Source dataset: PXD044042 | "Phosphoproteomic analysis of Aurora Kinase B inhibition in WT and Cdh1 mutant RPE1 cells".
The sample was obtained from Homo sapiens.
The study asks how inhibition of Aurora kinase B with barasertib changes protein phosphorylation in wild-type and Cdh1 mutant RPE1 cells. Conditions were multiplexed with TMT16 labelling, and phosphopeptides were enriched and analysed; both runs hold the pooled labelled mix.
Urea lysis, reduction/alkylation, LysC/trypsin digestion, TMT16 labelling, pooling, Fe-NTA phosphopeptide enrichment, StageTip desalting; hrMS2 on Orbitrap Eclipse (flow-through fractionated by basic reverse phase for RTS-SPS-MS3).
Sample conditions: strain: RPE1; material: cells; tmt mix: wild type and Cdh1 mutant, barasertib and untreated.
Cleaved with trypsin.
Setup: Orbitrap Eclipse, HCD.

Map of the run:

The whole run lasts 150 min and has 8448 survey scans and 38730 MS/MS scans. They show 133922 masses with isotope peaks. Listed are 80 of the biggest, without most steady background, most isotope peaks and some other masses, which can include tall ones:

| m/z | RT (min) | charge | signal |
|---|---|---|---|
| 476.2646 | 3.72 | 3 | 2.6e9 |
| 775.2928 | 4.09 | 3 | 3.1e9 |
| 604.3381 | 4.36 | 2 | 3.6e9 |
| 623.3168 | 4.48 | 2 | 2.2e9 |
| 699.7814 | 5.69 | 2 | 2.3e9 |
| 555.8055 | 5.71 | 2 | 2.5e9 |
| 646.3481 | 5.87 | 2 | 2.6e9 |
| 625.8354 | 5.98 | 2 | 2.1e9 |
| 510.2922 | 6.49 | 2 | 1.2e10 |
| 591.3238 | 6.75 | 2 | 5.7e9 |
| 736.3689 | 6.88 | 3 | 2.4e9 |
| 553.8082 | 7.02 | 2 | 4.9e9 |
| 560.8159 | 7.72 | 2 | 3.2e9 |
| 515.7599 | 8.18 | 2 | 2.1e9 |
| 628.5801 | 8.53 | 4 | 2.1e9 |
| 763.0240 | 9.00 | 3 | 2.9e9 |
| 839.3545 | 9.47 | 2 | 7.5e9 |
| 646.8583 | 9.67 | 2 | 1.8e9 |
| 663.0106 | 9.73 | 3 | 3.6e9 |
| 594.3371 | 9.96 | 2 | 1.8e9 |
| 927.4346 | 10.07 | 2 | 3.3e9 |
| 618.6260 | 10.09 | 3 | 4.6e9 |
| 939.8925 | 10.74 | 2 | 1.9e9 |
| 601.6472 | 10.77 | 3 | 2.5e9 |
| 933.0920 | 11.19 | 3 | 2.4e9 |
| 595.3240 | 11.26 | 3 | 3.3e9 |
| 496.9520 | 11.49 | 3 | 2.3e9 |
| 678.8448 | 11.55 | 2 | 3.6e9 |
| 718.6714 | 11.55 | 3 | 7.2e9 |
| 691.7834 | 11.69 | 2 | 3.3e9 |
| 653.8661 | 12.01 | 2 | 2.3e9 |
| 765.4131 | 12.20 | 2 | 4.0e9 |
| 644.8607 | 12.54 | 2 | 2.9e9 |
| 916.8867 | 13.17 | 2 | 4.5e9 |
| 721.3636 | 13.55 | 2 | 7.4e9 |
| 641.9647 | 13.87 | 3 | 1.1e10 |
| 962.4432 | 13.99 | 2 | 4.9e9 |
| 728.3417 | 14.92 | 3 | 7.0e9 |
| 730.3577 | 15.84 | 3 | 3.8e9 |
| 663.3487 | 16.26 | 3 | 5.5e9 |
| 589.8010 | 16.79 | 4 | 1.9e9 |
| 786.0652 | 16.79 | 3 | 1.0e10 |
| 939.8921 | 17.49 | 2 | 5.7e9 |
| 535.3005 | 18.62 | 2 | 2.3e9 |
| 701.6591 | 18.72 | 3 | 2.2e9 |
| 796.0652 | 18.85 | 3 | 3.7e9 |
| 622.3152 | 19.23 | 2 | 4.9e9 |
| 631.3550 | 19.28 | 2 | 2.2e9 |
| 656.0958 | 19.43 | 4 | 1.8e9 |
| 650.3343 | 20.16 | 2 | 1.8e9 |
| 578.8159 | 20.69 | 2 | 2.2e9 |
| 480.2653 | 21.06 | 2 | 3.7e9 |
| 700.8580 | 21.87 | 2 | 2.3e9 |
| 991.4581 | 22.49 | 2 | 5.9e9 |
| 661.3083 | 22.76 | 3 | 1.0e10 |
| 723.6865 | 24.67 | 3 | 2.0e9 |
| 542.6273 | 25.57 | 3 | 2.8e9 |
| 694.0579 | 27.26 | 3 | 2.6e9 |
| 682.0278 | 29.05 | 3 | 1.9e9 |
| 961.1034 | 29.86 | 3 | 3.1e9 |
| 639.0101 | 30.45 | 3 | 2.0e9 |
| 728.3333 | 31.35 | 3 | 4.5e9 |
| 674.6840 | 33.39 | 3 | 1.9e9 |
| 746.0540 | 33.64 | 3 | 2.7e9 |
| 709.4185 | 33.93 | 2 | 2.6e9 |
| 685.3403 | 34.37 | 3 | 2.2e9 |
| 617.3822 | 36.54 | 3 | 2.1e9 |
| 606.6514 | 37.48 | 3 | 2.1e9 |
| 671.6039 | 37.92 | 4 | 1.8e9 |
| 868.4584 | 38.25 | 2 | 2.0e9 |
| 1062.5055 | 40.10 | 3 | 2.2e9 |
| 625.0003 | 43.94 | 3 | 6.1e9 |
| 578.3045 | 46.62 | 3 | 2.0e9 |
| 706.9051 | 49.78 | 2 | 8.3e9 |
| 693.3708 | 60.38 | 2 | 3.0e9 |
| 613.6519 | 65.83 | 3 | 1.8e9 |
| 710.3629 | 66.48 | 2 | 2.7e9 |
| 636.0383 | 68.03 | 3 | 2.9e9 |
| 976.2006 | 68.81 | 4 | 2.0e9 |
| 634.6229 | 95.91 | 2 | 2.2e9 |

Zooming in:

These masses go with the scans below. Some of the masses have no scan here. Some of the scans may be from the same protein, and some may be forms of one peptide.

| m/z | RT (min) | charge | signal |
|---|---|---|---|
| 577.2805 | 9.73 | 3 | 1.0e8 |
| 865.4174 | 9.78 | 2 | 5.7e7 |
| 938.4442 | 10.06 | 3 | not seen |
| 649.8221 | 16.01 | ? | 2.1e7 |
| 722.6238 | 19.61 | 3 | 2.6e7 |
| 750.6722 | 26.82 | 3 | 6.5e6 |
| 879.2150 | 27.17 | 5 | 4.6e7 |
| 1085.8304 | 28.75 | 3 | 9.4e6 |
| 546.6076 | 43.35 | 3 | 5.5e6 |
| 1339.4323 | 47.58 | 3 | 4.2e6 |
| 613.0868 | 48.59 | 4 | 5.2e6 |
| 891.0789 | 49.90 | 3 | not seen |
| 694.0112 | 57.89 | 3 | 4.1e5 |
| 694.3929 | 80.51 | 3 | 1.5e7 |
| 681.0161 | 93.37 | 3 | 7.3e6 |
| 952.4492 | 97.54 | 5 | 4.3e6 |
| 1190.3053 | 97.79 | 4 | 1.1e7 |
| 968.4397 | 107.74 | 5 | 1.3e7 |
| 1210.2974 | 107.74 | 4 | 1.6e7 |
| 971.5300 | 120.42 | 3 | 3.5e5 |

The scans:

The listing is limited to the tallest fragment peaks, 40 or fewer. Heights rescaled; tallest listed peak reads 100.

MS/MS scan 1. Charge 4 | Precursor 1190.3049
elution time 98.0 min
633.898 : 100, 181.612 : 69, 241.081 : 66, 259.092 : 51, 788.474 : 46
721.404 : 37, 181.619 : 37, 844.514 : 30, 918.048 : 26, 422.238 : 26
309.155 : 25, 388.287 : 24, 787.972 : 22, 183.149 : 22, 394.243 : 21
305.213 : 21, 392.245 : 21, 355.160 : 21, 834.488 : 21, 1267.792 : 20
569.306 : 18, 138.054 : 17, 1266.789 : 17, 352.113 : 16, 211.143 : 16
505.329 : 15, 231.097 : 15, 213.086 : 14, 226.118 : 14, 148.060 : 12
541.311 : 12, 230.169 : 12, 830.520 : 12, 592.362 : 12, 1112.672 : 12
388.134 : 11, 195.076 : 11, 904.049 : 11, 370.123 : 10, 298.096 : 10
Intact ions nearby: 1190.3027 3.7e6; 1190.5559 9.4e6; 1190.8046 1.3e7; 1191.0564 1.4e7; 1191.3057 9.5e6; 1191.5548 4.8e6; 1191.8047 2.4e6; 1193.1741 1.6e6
What each peak is: 148.06 is y1, 259.09 is y2-H2O, 305.21 is whole tag, 309.16 is internal-PPN, 355.16 is internal-PQE, 388.13 is y3-H2O, 392.25 is b1, 422.24 is internal-PPNL, 505.33 is b2, 569.31 is internal-PPNLF, 592.36 is b3, 633.90 is b6 2+, 721.40 is b4, 787.97 is b9 2+, 834.49 is b5, 844.51 is b10 2+, 918.05 is b11 2+, 1266.79 is b6, 1267.79 is b6 iso1
Candidate sequences:
- [TMTpro]-SISEIK[TMTpro]PPNLFPLAPQEITHC[Carbamidomethyl]HDEDDDEEEEEEEE [90%]

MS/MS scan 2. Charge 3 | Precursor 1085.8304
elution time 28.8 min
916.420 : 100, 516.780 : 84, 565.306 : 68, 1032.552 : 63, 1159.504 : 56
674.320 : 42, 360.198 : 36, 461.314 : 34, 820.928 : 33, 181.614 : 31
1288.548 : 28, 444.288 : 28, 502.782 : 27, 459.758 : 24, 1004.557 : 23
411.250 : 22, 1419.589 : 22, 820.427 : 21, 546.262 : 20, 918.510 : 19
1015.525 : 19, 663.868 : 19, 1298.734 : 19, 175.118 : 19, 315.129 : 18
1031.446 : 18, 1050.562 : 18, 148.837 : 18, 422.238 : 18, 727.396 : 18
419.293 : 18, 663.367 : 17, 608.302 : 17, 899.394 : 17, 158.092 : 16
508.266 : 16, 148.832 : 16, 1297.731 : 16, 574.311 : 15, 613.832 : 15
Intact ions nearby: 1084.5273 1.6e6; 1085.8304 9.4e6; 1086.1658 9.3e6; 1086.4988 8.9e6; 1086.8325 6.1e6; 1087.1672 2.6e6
What each peak is: 158.09 is y1-NH3, 175.12 is y1, 315.13 is internal-QGE, 360.20 is y3, 422.24 is internal-PPVQ, 459.76 is b5-H3PO4 2+, 461.31 is b1, 516.78 is b6-H3PO4 2+, 546.26 is y5, 565.31 is b7-H3PO4 2+, 608.30 is internal-PPVQGE, 613.83 is b8-H3PO4 2+, 663.37 is b9-H3PO4 2+, 663.87 is b9-H3PO4 2+ iso1, 674.32 is y7, 727.40 is b10-H3PO4 2+, 820.43 is b12-H3PO4 2+, 820.93 is b12-H3PO4 2+ iso1, 899.39 is y9-NH3, 916.42 is y9, 918.51 is b5-H3PO4, 1031.45 is y10, 1032.55 is b6-H3PO4, 1159.50 is y12, 1288.55 is y13, 1419.59 is y14
Candidate sequences:
- [TMTpro]-RPQYS[Phospho]NPPVQGEVMEGADNQGAGEQGR [99%]

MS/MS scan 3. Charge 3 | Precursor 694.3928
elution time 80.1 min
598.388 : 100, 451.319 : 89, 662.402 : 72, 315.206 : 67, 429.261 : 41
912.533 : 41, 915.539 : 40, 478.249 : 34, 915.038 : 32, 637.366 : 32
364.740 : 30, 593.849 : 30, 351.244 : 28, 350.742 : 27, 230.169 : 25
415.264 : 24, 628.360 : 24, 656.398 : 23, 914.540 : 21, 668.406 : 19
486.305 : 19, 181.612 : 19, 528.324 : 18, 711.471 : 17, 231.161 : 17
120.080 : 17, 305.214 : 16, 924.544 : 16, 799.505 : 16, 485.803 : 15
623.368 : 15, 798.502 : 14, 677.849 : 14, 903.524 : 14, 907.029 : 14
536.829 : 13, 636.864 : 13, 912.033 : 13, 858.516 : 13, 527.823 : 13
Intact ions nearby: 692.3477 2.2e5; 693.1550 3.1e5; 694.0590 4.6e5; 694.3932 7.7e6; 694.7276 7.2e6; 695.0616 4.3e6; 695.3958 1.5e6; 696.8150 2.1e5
What each peak is: 120.08 is imm. F, 231.16 is b1 2+, 305.21 is whole tag, 315.21 is b3-H3PO4 2+, 364.74 is b4-H3PO4 2+, 429.26 is b5-H3PO4 2+, 451.32 is y1, 478.25 is b5 2+, 485.80 is b6-H3PO4 2+, 598.39 is y2, 628.36 is y8 2+, 636.86 is b9-H3PO4 2+, 711.47 is y3, 798.50 is y4
Candidate sequences:
- [TMTpro]-RVS[Phospho]VELTNSLFK[TMTpro] [99%]

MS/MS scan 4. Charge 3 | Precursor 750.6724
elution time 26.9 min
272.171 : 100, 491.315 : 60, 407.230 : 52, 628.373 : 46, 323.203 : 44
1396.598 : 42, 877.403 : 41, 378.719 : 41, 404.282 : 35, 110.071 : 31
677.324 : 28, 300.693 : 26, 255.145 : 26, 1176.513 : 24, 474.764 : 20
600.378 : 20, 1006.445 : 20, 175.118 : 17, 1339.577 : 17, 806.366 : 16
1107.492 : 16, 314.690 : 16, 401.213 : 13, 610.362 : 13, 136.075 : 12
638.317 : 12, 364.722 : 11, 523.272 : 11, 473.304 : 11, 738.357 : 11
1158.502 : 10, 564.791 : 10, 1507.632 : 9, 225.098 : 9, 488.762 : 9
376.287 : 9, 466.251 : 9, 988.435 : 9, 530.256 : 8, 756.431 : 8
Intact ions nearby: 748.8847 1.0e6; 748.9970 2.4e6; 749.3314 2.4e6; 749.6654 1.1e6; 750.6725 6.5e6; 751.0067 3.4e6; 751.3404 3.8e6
What each peak is: 110.07 is imm. H, 136.08 is imm. Y, 175.12 is y1, 225.10 is internal-SH, 255.15 is y2-NH3, 272.17 is y2, 314.69 is b3 2+, 376.29 is a1, 378.72 is b4 2+, 401.21 is y3, 404.28 is b1, 407.23 is b5 2+, 473.30 is b2-H2O, 488.76 is b6 2+, 491.32 is b2, 523.27 is b7-H3PO4 2+, 530.26 is y4, 600.38 is a3, 610.36 is b3-H2O, 628.37 is b3, 638.32 is b9-H3PO4 2+, 677.32 is y5, 738.36 is b11-H3PO4 2+, 756.43 is b4, 806.37 is y6, 877.40 is y7, 988.44 is y8-H2O, 1006.45 is y8, 1107.49 is y9, 1176.51 is y10-H3PO4, 1339.58 is y11-H3PO4, 1396.60 is y12-H3PO4
Candidate sequences:
- [TMTpro]-VSHQGYS[Phospho]TEAEFEEPR [99%]

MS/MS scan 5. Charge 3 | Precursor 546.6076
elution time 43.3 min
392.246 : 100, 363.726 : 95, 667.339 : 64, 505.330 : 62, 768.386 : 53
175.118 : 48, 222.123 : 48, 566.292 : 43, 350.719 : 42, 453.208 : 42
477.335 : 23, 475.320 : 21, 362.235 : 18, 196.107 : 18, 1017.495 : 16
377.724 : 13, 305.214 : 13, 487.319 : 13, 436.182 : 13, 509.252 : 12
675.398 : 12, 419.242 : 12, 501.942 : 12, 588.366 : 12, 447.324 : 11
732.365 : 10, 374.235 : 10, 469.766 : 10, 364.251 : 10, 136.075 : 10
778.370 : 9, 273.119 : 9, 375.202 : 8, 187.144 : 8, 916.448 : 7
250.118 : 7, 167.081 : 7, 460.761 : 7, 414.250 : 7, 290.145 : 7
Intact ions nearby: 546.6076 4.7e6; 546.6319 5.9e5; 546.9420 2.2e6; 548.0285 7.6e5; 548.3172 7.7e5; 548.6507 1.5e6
What each peak is: 136.08 is imm. Y, 175.12 is y1, 273.12 is y2-NH3, 290.15 is y2, 305.21 is whole tag, 364.25 is a1, 392.25 is b1, 436.18 is y3-NH3, 453.21 is y3, 477.34 is a2, 487.32 is b2-H2O, 505.33 is b2, 566.29 is y4, 588.37 is b3-H2O, 667.34 is y5, 675.40 is b4-H3PO4, 768.39 is y6
Candidate sequences:
- [TMTpro]-SITS[Phospho]PTTLYDR [80%]
- [TMTpro]-SIT[Phospho]SPTTLYDR [20%]
Too few site-determining ions to place the modification firmly.

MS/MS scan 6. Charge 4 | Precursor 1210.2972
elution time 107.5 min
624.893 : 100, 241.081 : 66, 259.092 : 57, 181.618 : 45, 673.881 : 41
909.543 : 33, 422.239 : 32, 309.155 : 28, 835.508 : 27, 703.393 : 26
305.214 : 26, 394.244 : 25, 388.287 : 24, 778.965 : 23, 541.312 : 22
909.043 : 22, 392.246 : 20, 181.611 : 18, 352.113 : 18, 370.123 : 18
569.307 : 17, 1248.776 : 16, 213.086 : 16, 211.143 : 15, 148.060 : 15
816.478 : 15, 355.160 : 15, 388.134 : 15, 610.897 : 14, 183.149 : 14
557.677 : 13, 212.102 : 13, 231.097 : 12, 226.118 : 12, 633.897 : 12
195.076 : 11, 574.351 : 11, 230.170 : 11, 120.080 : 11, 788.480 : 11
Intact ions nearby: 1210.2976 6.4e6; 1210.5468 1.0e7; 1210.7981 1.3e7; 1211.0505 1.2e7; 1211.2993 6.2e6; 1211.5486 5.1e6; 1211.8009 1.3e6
Relative to scan 1, this peptide measures about 79.97 Da heavier. Recurring here: scan 1's b1 and y1. Moved by the same mass, divided by the ion's charge: scan 1's b6 2+ to 673.88.
What each peak is: 120.08 is imm. F, 148.06 is y1, 183.15 is internal-PL-CO, 211.14 is internal-PL, 212.10 is internal-PN, 226.12 is internal-PQ, 259.09 is y2-H2O, 305.21 is whole tag, 309.16 is internal-PPN, 355.16 is internal-PQE, 388.13 is y3-H2O, 392.25 is b1, 422.24 is internal-PPNL, 569.31 is internal-PPNLF, 574.35 is b3-H3PO4, 624.89 is b6-H3PO4 2+, 673.88 is b6 2+, 703.39 is b4-H3PO4, 778.97 is b9-H3PO4 2+, 816.48 is b5-H3PO4, 835.51 is b10-H3PO4 2+, 909.04 is b11-H3PO4 2+, 909.54 is b11-H3PO4 2+ iso1, 1248.78 is b6-H3PO4
Candidate sequences:
- [TMTpro]-SIS[Phospho]EIK[TMTpro]PPNLFPLAPQEITHC[Carbamidomethyl]HDEDDDEEEEEEEE [85%]
- anything else [15%]

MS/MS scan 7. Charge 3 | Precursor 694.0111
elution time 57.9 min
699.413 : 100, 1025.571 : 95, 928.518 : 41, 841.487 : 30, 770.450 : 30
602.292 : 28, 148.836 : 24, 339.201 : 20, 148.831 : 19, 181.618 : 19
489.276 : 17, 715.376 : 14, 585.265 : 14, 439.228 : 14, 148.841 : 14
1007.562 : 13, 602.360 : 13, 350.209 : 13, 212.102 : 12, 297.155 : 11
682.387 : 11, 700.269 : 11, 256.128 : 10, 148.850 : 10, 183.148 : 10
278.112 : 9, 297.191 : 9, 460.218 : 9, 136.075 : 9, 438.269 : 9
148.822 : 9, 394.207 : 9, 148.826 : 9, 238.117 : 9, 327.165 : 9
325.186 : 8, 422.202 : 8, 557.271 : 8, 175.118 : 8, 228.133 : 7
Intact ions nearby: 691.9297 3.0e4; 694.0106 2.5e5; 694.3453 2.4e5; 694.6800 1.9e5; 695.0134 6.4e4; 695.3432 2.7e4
What each peak is: -
Candidate sequences: none found

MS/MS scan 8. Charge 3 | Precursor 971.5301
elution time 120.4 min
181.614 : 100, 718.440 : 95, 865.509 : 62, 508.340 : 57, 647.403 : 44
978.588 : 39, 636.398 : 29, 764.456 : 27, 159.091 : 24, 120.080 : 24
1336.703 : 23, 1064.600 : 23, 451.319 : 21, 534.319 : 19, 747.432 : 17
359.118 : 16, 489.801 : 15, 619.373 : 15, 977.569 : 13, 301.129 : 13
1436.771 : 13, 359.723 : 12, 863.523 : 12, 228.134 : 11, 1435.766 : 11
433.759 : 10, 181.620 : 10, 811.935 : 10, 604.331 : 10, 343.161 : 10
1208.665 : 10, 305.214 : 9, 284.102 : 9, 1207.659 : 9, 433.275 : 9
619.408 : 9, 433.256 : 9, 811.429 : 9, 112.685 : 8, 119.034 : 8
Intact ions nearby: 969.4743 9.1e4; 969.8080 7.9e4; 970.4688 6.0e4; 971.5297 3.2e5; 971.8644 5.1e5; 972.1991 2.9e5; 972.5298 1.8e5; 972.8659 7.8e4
What each peak is: 120.08 is imm. F, 159.09 is imm. W, 228.13 is internal-LN, 301.13 is internal-WN, 305.21 is whole tag, 343.16 is internal-LND, 359.12 is internal-NDE, 433.28 is b2, 451.32 is y1, 508.34 is y2, 534.32 is b3, 619.37 is y3-NH3, 619.41 is a4, 636.40 is y3, 647.40 is b4, 718.44 is b5, 747.43 is y4-NH3, 764.46 is y4, 863.52 is y5, 865.51 is b6, 977.57 is y6, 978.59 is b7, 1064.60 is y7, 1207.66 is b9, 1208.67 is b9 iso1, 1336.70 is b10, 1435.77 is b11, 1436.77 is b11 iso1
Candidate sequences:
- [TMTpro]-GATLAFLNDEVWNLSNVQQGK[TMTpro] [99%]

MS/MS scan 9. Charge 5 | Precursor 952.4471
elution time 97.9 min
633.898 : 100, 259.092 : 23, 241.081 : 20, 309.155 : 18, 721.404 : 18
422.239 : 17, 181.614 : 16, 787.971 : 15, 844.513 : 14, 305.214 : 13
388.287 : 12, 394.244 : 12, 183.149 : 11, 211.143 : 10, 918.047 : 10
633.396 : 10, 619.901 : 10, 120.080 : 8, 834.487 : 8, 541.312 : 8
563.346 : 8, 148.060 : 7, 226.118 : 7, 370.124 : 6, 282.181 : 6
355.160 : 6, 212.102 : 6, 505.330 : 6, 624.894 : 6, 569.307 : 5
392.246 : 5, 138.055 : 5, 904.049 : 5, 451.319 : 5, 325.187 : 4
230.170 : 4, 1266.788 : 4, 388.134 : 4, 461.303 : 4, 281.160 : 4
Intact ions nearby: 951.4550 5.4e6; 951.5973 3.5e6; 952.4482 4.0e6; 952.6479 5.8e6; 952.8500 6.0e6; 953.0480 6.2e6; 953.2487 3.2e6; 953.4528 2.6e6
The same neutral mass as scan 1, at another charge and at about the same time. Shared peaks include that scan's b4, b5, b6, b6 2+, b9 2+, b10 2+, b11 2+ and y1.
What each peak is: 120.08 is imm. F, 148.06 is y1, 183.15 is internal-PL-CO, 211.14 is internal-PL, 212.10 is internal-PN, 226.12 is internal-PQ, 259.09 is y2-H2O, 282.18 is internal-PLA, 305.21 is whole tag, 309.16 is internal-PPN, 325.19 is internal-PNL, 355.16 is internal-PQE, 388.13 is y3-H2O, 392.25 is b1, 422.24 is internal-PPNL, 505.33 is b2, 569.31 is internal-PPNLF, 624.89 is b6-H2O 2+, 633.90 is b6 2+, 721.40 is b4, 787.97 is b9 2+, 834.49 is b5, 844.51 is b10 2+, 918.05 is b11 2+, 1266.79 is b6
Candidate sequences:
- [TMTpro]-SISEIK[TMTpro]PPNLFPLAPQEITHC[Carbamidomethyl]HDEDDDEEEEEEEE [90%]

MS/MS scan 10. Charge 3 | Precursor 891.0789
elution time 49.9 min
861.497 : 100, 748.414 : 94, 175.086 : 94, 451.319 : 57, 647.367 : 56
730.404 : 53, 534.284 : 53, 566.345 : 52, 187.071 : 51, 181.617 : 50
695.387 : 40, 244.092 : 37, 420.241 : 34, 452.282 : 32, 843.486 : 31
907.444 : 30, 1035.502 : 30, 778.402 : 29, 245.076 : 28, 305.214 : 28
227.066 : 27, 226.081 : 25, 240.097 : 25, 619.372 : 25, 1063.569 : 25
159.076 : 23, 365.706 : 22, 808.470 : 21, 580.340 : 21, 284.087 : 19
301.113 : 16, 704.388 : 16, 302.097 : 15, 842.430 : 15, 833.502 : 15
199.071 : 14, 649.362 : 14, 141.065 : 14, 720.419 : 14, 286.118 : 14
What each peak is: -
Candidate sequences: no confident match

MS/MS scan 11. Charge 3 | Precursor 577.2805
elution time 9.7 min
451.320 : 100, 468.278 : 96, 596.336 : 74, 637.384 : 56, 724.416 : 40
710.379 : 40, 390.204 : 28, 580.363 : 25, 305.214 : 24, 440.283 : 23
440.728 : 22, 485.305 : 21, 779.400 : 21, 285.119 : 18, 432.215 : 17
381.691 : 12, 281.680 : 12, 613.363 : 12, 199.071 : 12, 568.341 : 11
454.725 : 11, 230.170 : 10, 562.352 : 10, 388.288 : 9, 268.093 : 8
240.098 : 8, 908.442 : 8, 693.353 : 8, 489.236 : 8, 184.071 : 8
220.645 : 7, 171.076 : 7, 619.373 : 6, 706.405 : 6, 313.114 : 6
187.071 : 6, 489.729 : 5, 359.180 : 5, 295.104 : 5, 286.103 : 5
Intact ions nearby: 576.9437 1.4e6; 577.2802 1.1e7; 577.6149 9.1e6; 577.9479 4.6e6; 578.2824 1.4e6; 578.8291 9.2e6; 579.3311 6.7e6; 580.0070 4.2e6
What each peak is: 187.07 is internal-GE, 281.68 is y2-H2O 2+, 305.21 is whole tag, 440.28 is a1, 451.32 is y1, 468.28 is b1, 562.35 is y2-H2O, 568.34 is a2, 580.36 is y2, 596.34 is b2, 619.37 is y3-H2O, 637.38 is y3, 693.35 is b3-NH3, 706.41 is y4-H2O, 710.38 is b3, 724.42 is y4, 779.40 is b4-H3PO4, 908.44 is b5-H3PO4
Candidate sequences:
- [TMTpro]-YQNS[Phospho]ESGEK[TMTpro] [99%]

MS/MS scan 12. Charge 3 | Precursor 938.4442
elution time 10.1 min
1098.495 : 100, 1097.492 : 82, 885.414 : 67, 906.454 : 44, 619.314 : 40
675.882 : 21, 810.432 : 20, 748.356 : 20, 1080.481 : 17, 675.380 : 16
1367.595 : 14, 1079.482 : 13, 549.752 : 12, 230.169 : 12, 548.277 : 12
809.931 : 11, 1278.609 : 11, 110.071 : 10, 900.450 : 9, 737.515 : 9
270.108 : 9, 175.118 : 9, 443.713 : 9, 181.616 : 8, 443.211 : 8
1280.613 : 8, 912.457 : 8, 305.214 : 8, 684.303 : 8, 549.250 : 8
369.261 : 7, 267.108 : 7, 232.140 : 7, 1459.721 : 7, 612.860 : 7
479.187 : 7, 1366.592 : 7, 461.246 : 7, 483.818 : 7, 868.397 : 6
What each peak is: 110.07 is imm. H, 175.12 is y1, 232.14 is y2, 267.11 is internal-HE, 270.11 is internal-PGD, 305.21 is whole tag, 369.26 is b1 2+, 443.21 is y8 2+, 443.71 is y8 2+ iso1, 461.25 is y4, 479.19 is internal-PDHE, 548.28 is y5, 549.25 is y10 2+, 619.31 is y6, 675.38 is b7-H3PO4 2+, 675.88 is b7-H3PO4 2+ iso1, 737.52 is b1, 748.36 is y7, 809.93 is b10-H3PO4 2+, 810.43 is b10-H3PO4 2+ iso1, 885.41 is y8, 1079.48 is y10-H2O, 1080.48 is y10-H2O iso1, 1097.49 is y10, 1098.50 is y10 iso1, 1366.59 is y13
Candidate sequences:
- [TMTpro]-K[TMTpro]VEEEGS[Phospho]PGDPDHEASTQGR [99%]

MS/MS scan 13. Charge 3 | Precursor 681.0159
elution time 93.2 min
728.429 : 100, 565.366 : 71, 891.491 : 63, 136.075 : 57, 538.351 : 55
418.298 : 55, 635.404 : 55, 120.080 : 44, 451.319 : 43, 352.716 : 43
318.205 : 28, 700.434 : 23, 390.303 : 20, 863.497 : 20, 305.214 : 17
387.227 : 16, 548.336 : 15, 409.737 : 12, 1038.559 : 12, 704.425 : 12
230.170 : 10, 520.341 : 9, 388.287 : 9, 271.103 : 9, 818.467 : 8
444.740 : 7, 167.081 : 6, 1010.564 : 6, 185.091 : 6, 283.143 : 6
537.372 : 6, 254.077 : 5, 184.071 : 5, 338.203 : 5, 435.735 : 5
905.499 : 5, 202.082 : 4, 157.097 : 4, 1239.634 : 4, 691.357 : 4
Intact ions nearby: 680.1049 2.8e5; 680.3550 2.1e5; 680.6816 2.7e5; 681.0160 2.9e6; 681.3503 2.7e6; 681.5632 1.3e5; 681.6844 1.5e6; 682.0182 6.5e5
What each peak is: 120.08 is imm. F, 136.08 is imm. Y, 157.10 is internal-PS-CO, 167.08 is internal-PS-H2O, 184.07 is internal-SN-H2O, 185.09 is internal-PS, 202.08 is internal-SN, 305.21 is whole tag, 318.21 is y3 2+, 352.72 is y4-H3PO4 2+, 390.30 is a1, 409.74 is y5-H3PO4 2+, 418.30 is b1, 451.32 is y1, 520.34 is y2-H2O, 537.37 is a2, 538.35 is y2, 565.37 is b2, 635.40 is y3, 700.43 is a3, 704.43 is y4-H3PO4, 728.43 is b3, 818.47 is y5-H3PO4, 863.50 is a4, 891.49 is b4, 905.50 is y6-H3PO4, 1010.56 is a5, 1038.56 is b5, 1239.63 is b7
Candidate sequences:
- [TMTpro]-IFYYFSNS[Phospho]PSK[TMTpro] [99%]

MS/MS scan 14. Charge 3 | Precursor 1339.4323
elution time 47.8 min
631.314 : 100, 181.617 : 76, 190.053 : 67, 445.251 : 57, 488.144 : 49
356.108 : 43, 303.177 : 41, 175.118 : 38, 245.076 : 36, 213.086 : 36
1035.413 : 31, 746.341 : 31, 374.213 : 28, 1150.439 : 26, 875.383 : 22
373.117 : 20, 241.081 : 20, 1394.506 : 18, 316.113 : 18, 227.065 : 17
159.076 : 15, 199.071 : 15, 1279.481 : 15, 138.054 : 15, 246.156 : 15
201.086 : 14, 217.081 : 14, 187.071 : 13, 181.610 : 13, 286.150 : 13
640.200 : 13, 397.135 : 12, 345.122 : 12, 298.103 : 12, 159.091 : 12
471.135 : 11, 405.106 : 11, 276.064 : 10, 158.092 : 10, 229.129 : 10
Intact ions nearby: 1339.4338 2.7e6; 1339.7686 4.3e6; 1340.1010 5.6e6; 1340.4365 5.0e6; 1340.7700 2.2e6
What each peak is: 158.09 is y1-NH3, 159.08 is internal-DA-CO, 159.09 is imm. W, 175.12 is y1, 187.07 is internal-DA, 190.05 is b1, 201.09 is internal-AE, 213.09 is internal-DP, 217.08 is internal-ED-CO, 227.07 is internal-ED-H2O, 229.13 is y2-NH3, 241.08 is b2-CH4SO, 245.08 is internal-ED, 246.16 is y2, 276.06 is internal-DC[Carbamidomethyl], 286.15 is y3-NH3, 298.10 is internal-EDA-H2O, 303.18 is y3, 316.11 is internal-EDA, 356.11 is b3-CH4SO, 373.12 is internal-PDC[Carbamidomethyl], 374.21 is y4, 405.11 is internal-EDC[Carbamidomethyl], 445.25 is y5, 488.14 is internal-DPDC[Carbamidomethyl], 631.31 is y7, 746.34 is y8, 875.38 is y9, 1035.41 is y10, 1150.44 is y11, 1279.48 is y12, 1394.51 is y13
Candidate sequences:
- [Acetyl]-M[Oxidation]DDPDC[Carbamidomethyl]DS[Phospho]TWEEDEEDAEDAEDEDC[Carbamidomethyl]EDGEAAGAR [65%]
- [Acetyl]-M[Oxidation]DDPDC[Carbamidomethyl]DST[Phospho]WEEDEEDAEDAEDEDC[Carbamidomethyl]EDGEAAGAR [25%]
Too few site-determining ions to place the modification firmly.

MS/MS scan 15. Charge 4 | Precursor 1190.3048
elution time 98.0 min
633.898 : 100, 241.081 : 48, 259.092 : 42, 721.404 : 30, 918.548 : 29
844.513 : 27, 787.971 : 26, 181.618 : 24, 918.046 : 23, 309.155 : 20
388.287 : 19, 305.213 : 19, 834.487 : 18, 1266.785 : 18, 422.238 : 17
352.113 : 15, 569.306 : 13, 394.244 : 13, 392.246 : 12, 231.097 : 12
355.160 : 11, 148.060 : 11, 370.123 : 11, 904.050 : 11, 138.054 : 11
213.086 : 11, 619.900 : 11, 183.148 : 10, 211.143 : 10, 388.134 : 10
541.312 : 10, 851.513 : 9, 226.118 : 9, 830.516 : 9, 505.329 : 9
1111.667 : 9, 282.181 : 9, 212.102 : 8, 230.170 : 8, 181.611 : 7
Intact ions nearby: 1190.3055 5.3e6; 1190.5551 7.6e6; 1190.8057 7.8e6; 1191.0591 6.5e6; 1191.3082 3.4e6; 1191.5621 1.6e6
Same precursor as scan 1 and at about the same time. The peaks in common include scan 1's b4, b5, b6, b6 2+, b9 2+, b10 2+, b11 2+ and y1.
What each peak is: 148.06 is y1, 183.15 is internal-PL-CO, 211.14 is internal-PL, 212.10 is internal-PN, 226.12 is internal-PQ, 259.09 is y2-H2O, 282.18 is internal-PLA, 305.21 is whole tag, 309.16 is internal-PPN, 355.16 is internal-PQE, 388.13 is y3-H2O, 392.25 is b1, 422.24 is internal-PPNL, 505.33 is b2, 569.31 is internal-PPNLF, 633.90 is b6 2+, 721.40 is b4, 787.97 is b9 2+, 834.49 is b5, 844.51 is b10 2+, 918.05 is b11 2+, 918.55 is b11 2+ iso1, 1266.79 is b6
Candidate sequences:
- [TMTpro]-SISEIK[TMTpro]PPNLFPLAPQEITHC[Carbamidomethyl]HDEDDDEEEEEEEE [90%]

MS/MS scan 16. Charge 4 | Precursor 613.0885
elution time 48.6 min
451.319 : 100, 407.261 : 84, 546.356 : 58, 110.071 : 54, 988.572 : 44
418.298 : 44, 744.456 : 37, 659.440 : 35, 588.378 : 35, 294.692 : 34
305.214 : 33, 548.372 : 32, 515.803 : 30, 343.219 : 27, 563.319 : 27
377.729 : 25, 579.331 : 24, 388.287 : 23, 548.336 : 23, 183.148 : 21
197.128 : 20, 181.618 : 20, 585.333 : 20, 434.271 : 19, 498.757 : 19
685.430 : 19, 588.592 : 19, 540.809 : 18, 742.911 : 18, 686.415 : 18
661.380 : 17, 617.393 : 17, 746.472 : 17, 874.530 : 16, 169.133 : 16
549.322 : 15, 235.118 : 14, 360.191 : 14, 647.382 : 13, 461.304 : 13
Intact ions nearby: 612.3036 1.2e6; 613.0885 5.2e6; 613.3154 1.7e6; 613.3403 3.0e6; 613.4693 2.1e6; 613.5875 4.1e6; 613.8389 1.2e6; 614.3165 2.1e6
What each peak is: 110.07 is imm. H, 169.13 is internal-PV-CO, 197.13 is internal-PV, 235.12 is internal-HP, 294.69 is y2 2+, 305.21 is whole tag, 343.22 is y3 2+, 360.19 is internal-PVY, 377.73 is y4-H3PO4 2+, 418.30 is b1, 434.27 is y5-H3PO4 2+, 451.32 is y1, 515.80 is y6-H3PO4 2+, 546.36 is b2, 563.32 is b7 2+, 588.38 is y2, 588.59 is precursor-H3PO4 4+, 659.44 is b3, 661.38 is b9 2+, 685.43 is y3, 742.91 is b10 2+, 746.47 is b4, 874.53 is b5, 988.57 is b6
Candidate sequences:
- [TMTpro]-IQLSQNHPVYIS[Phospho]PHK[TMTpro] [99%]

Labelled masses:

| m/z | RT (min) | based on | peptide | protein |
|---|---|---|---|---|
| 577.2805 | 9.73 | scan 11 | [TMTpro]-YQNS[Phospho]ESGEK[TMTpro] | YBX1 |
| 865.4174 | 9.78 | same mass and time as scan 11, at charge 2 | [TMTpro]-YQNS[Phospho]ESGEK[TMTpro] | YBX1 |
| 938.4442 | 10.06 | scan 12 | [TMTpro]-K[TMTpro]VEEEGS[Phospho]PGDPDHEASTQGR | OGFR |
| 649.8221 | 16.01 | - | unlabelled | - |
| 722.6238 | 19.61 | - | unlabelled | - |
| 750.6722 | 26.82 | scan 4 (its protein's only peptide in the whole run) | [TMTpro]-VSHQGYS[Phospho]TEAEFEEPR | LRPAP1 (rests on one peptide) |
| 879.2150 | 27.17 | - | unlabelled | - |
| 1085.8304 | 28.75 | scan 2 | [TMTpro]-RPQYS[Phospho]NPPVQGEVMEGADNQGAGEQGR | YBX1 |
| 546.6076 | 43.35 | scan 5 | [TMTpro]-SITS[Phospho]PTTLYDR (site uncertain) | RBL2 |
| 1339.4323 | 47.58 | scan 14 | [Acetyl]-M[Oxidation]DDPDC[Carbamidomethyl]DS[Phospho]TWEEDEEDAEDAEDEDC[Carbamidomethyl]EDGEAAGAR (site uncertain) | OGFR |
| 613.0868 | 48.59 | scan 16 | [TMTpro]-IQLSQNHPVYIS[Phospho]PHK[TMTpro] | RBL2 |
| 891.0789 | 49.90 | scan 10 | unlabelled | - |
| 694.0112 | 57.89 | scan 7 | unlabelled | - |
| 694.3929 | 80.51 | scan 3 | [TMTpro]-RVS[Phospho]VELTNSLFK[TMTpro] | JUP |
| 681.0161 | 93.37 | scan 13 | [TMTpro]-IFYYFSNS[Phospho]PSK[TMTpro] | RBL2 |
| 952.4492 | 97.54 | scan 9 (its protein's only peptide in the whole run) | [TMTpro]-SISEIK[TMTpro]PPNLFPLAPQEITHC[Carbamidomethyl]HDEDDDEEEEEEEE | NT5C2 (rests on one peptide) |
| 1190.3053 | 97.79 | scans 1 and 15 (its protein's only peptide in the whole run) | [TMTpro]-SISEIK[TMTpro]PPNLFPLAPQEITHC[Carbamidomethyl]HDEDDDEEEEEEEE | NT5C2 (rests on one peptide) |
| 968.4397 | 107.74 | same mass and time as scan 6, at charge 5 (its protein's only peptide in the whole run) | [TMTpro]-SIS[Phospho]EIK[TMTpro]PPNLFPLAPQEITHC[Carbamidomethyl]HDEDDDEEEEEEEE | NT5C2 (rests on one peptide) |
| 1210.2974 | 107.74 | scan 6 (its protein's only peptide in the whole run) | [TMTpro]-SIS[Phospho]EIK[TMTpro]PPNLFPLAPQEITHC[Carbamidomethyl]HDEDDDEEEEEEEE | NT5C2 (rests on one peptide) |
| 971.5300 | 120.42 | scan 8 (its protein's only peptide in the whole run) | [TMTpro]-GATLAFLNDEVWNLSNVQQGK[TMTpro] | CRYZL1 (rests on one peptide) |

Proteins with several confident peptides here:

- Scans 2 and 11: 2 peptides of Y-box-binding protein 1 (YBX1, P67809). These scans cover residues 162-170 and 205-231 of its 324 residues.
- Scans 5, 13 and 16: 3 peptides of Retinoblastoma-like protein 2 (RBL2, Q08999). These scans cover residues 659-669, 1048-1062 and 1073-1083 of its 1139 residues.
- Scans 12 and 14: 2 peptides of Opioid growth factor receptor (OGFR, Q9NZT2). These scans cover residues 1-34 and 309-328 of its 677 residues.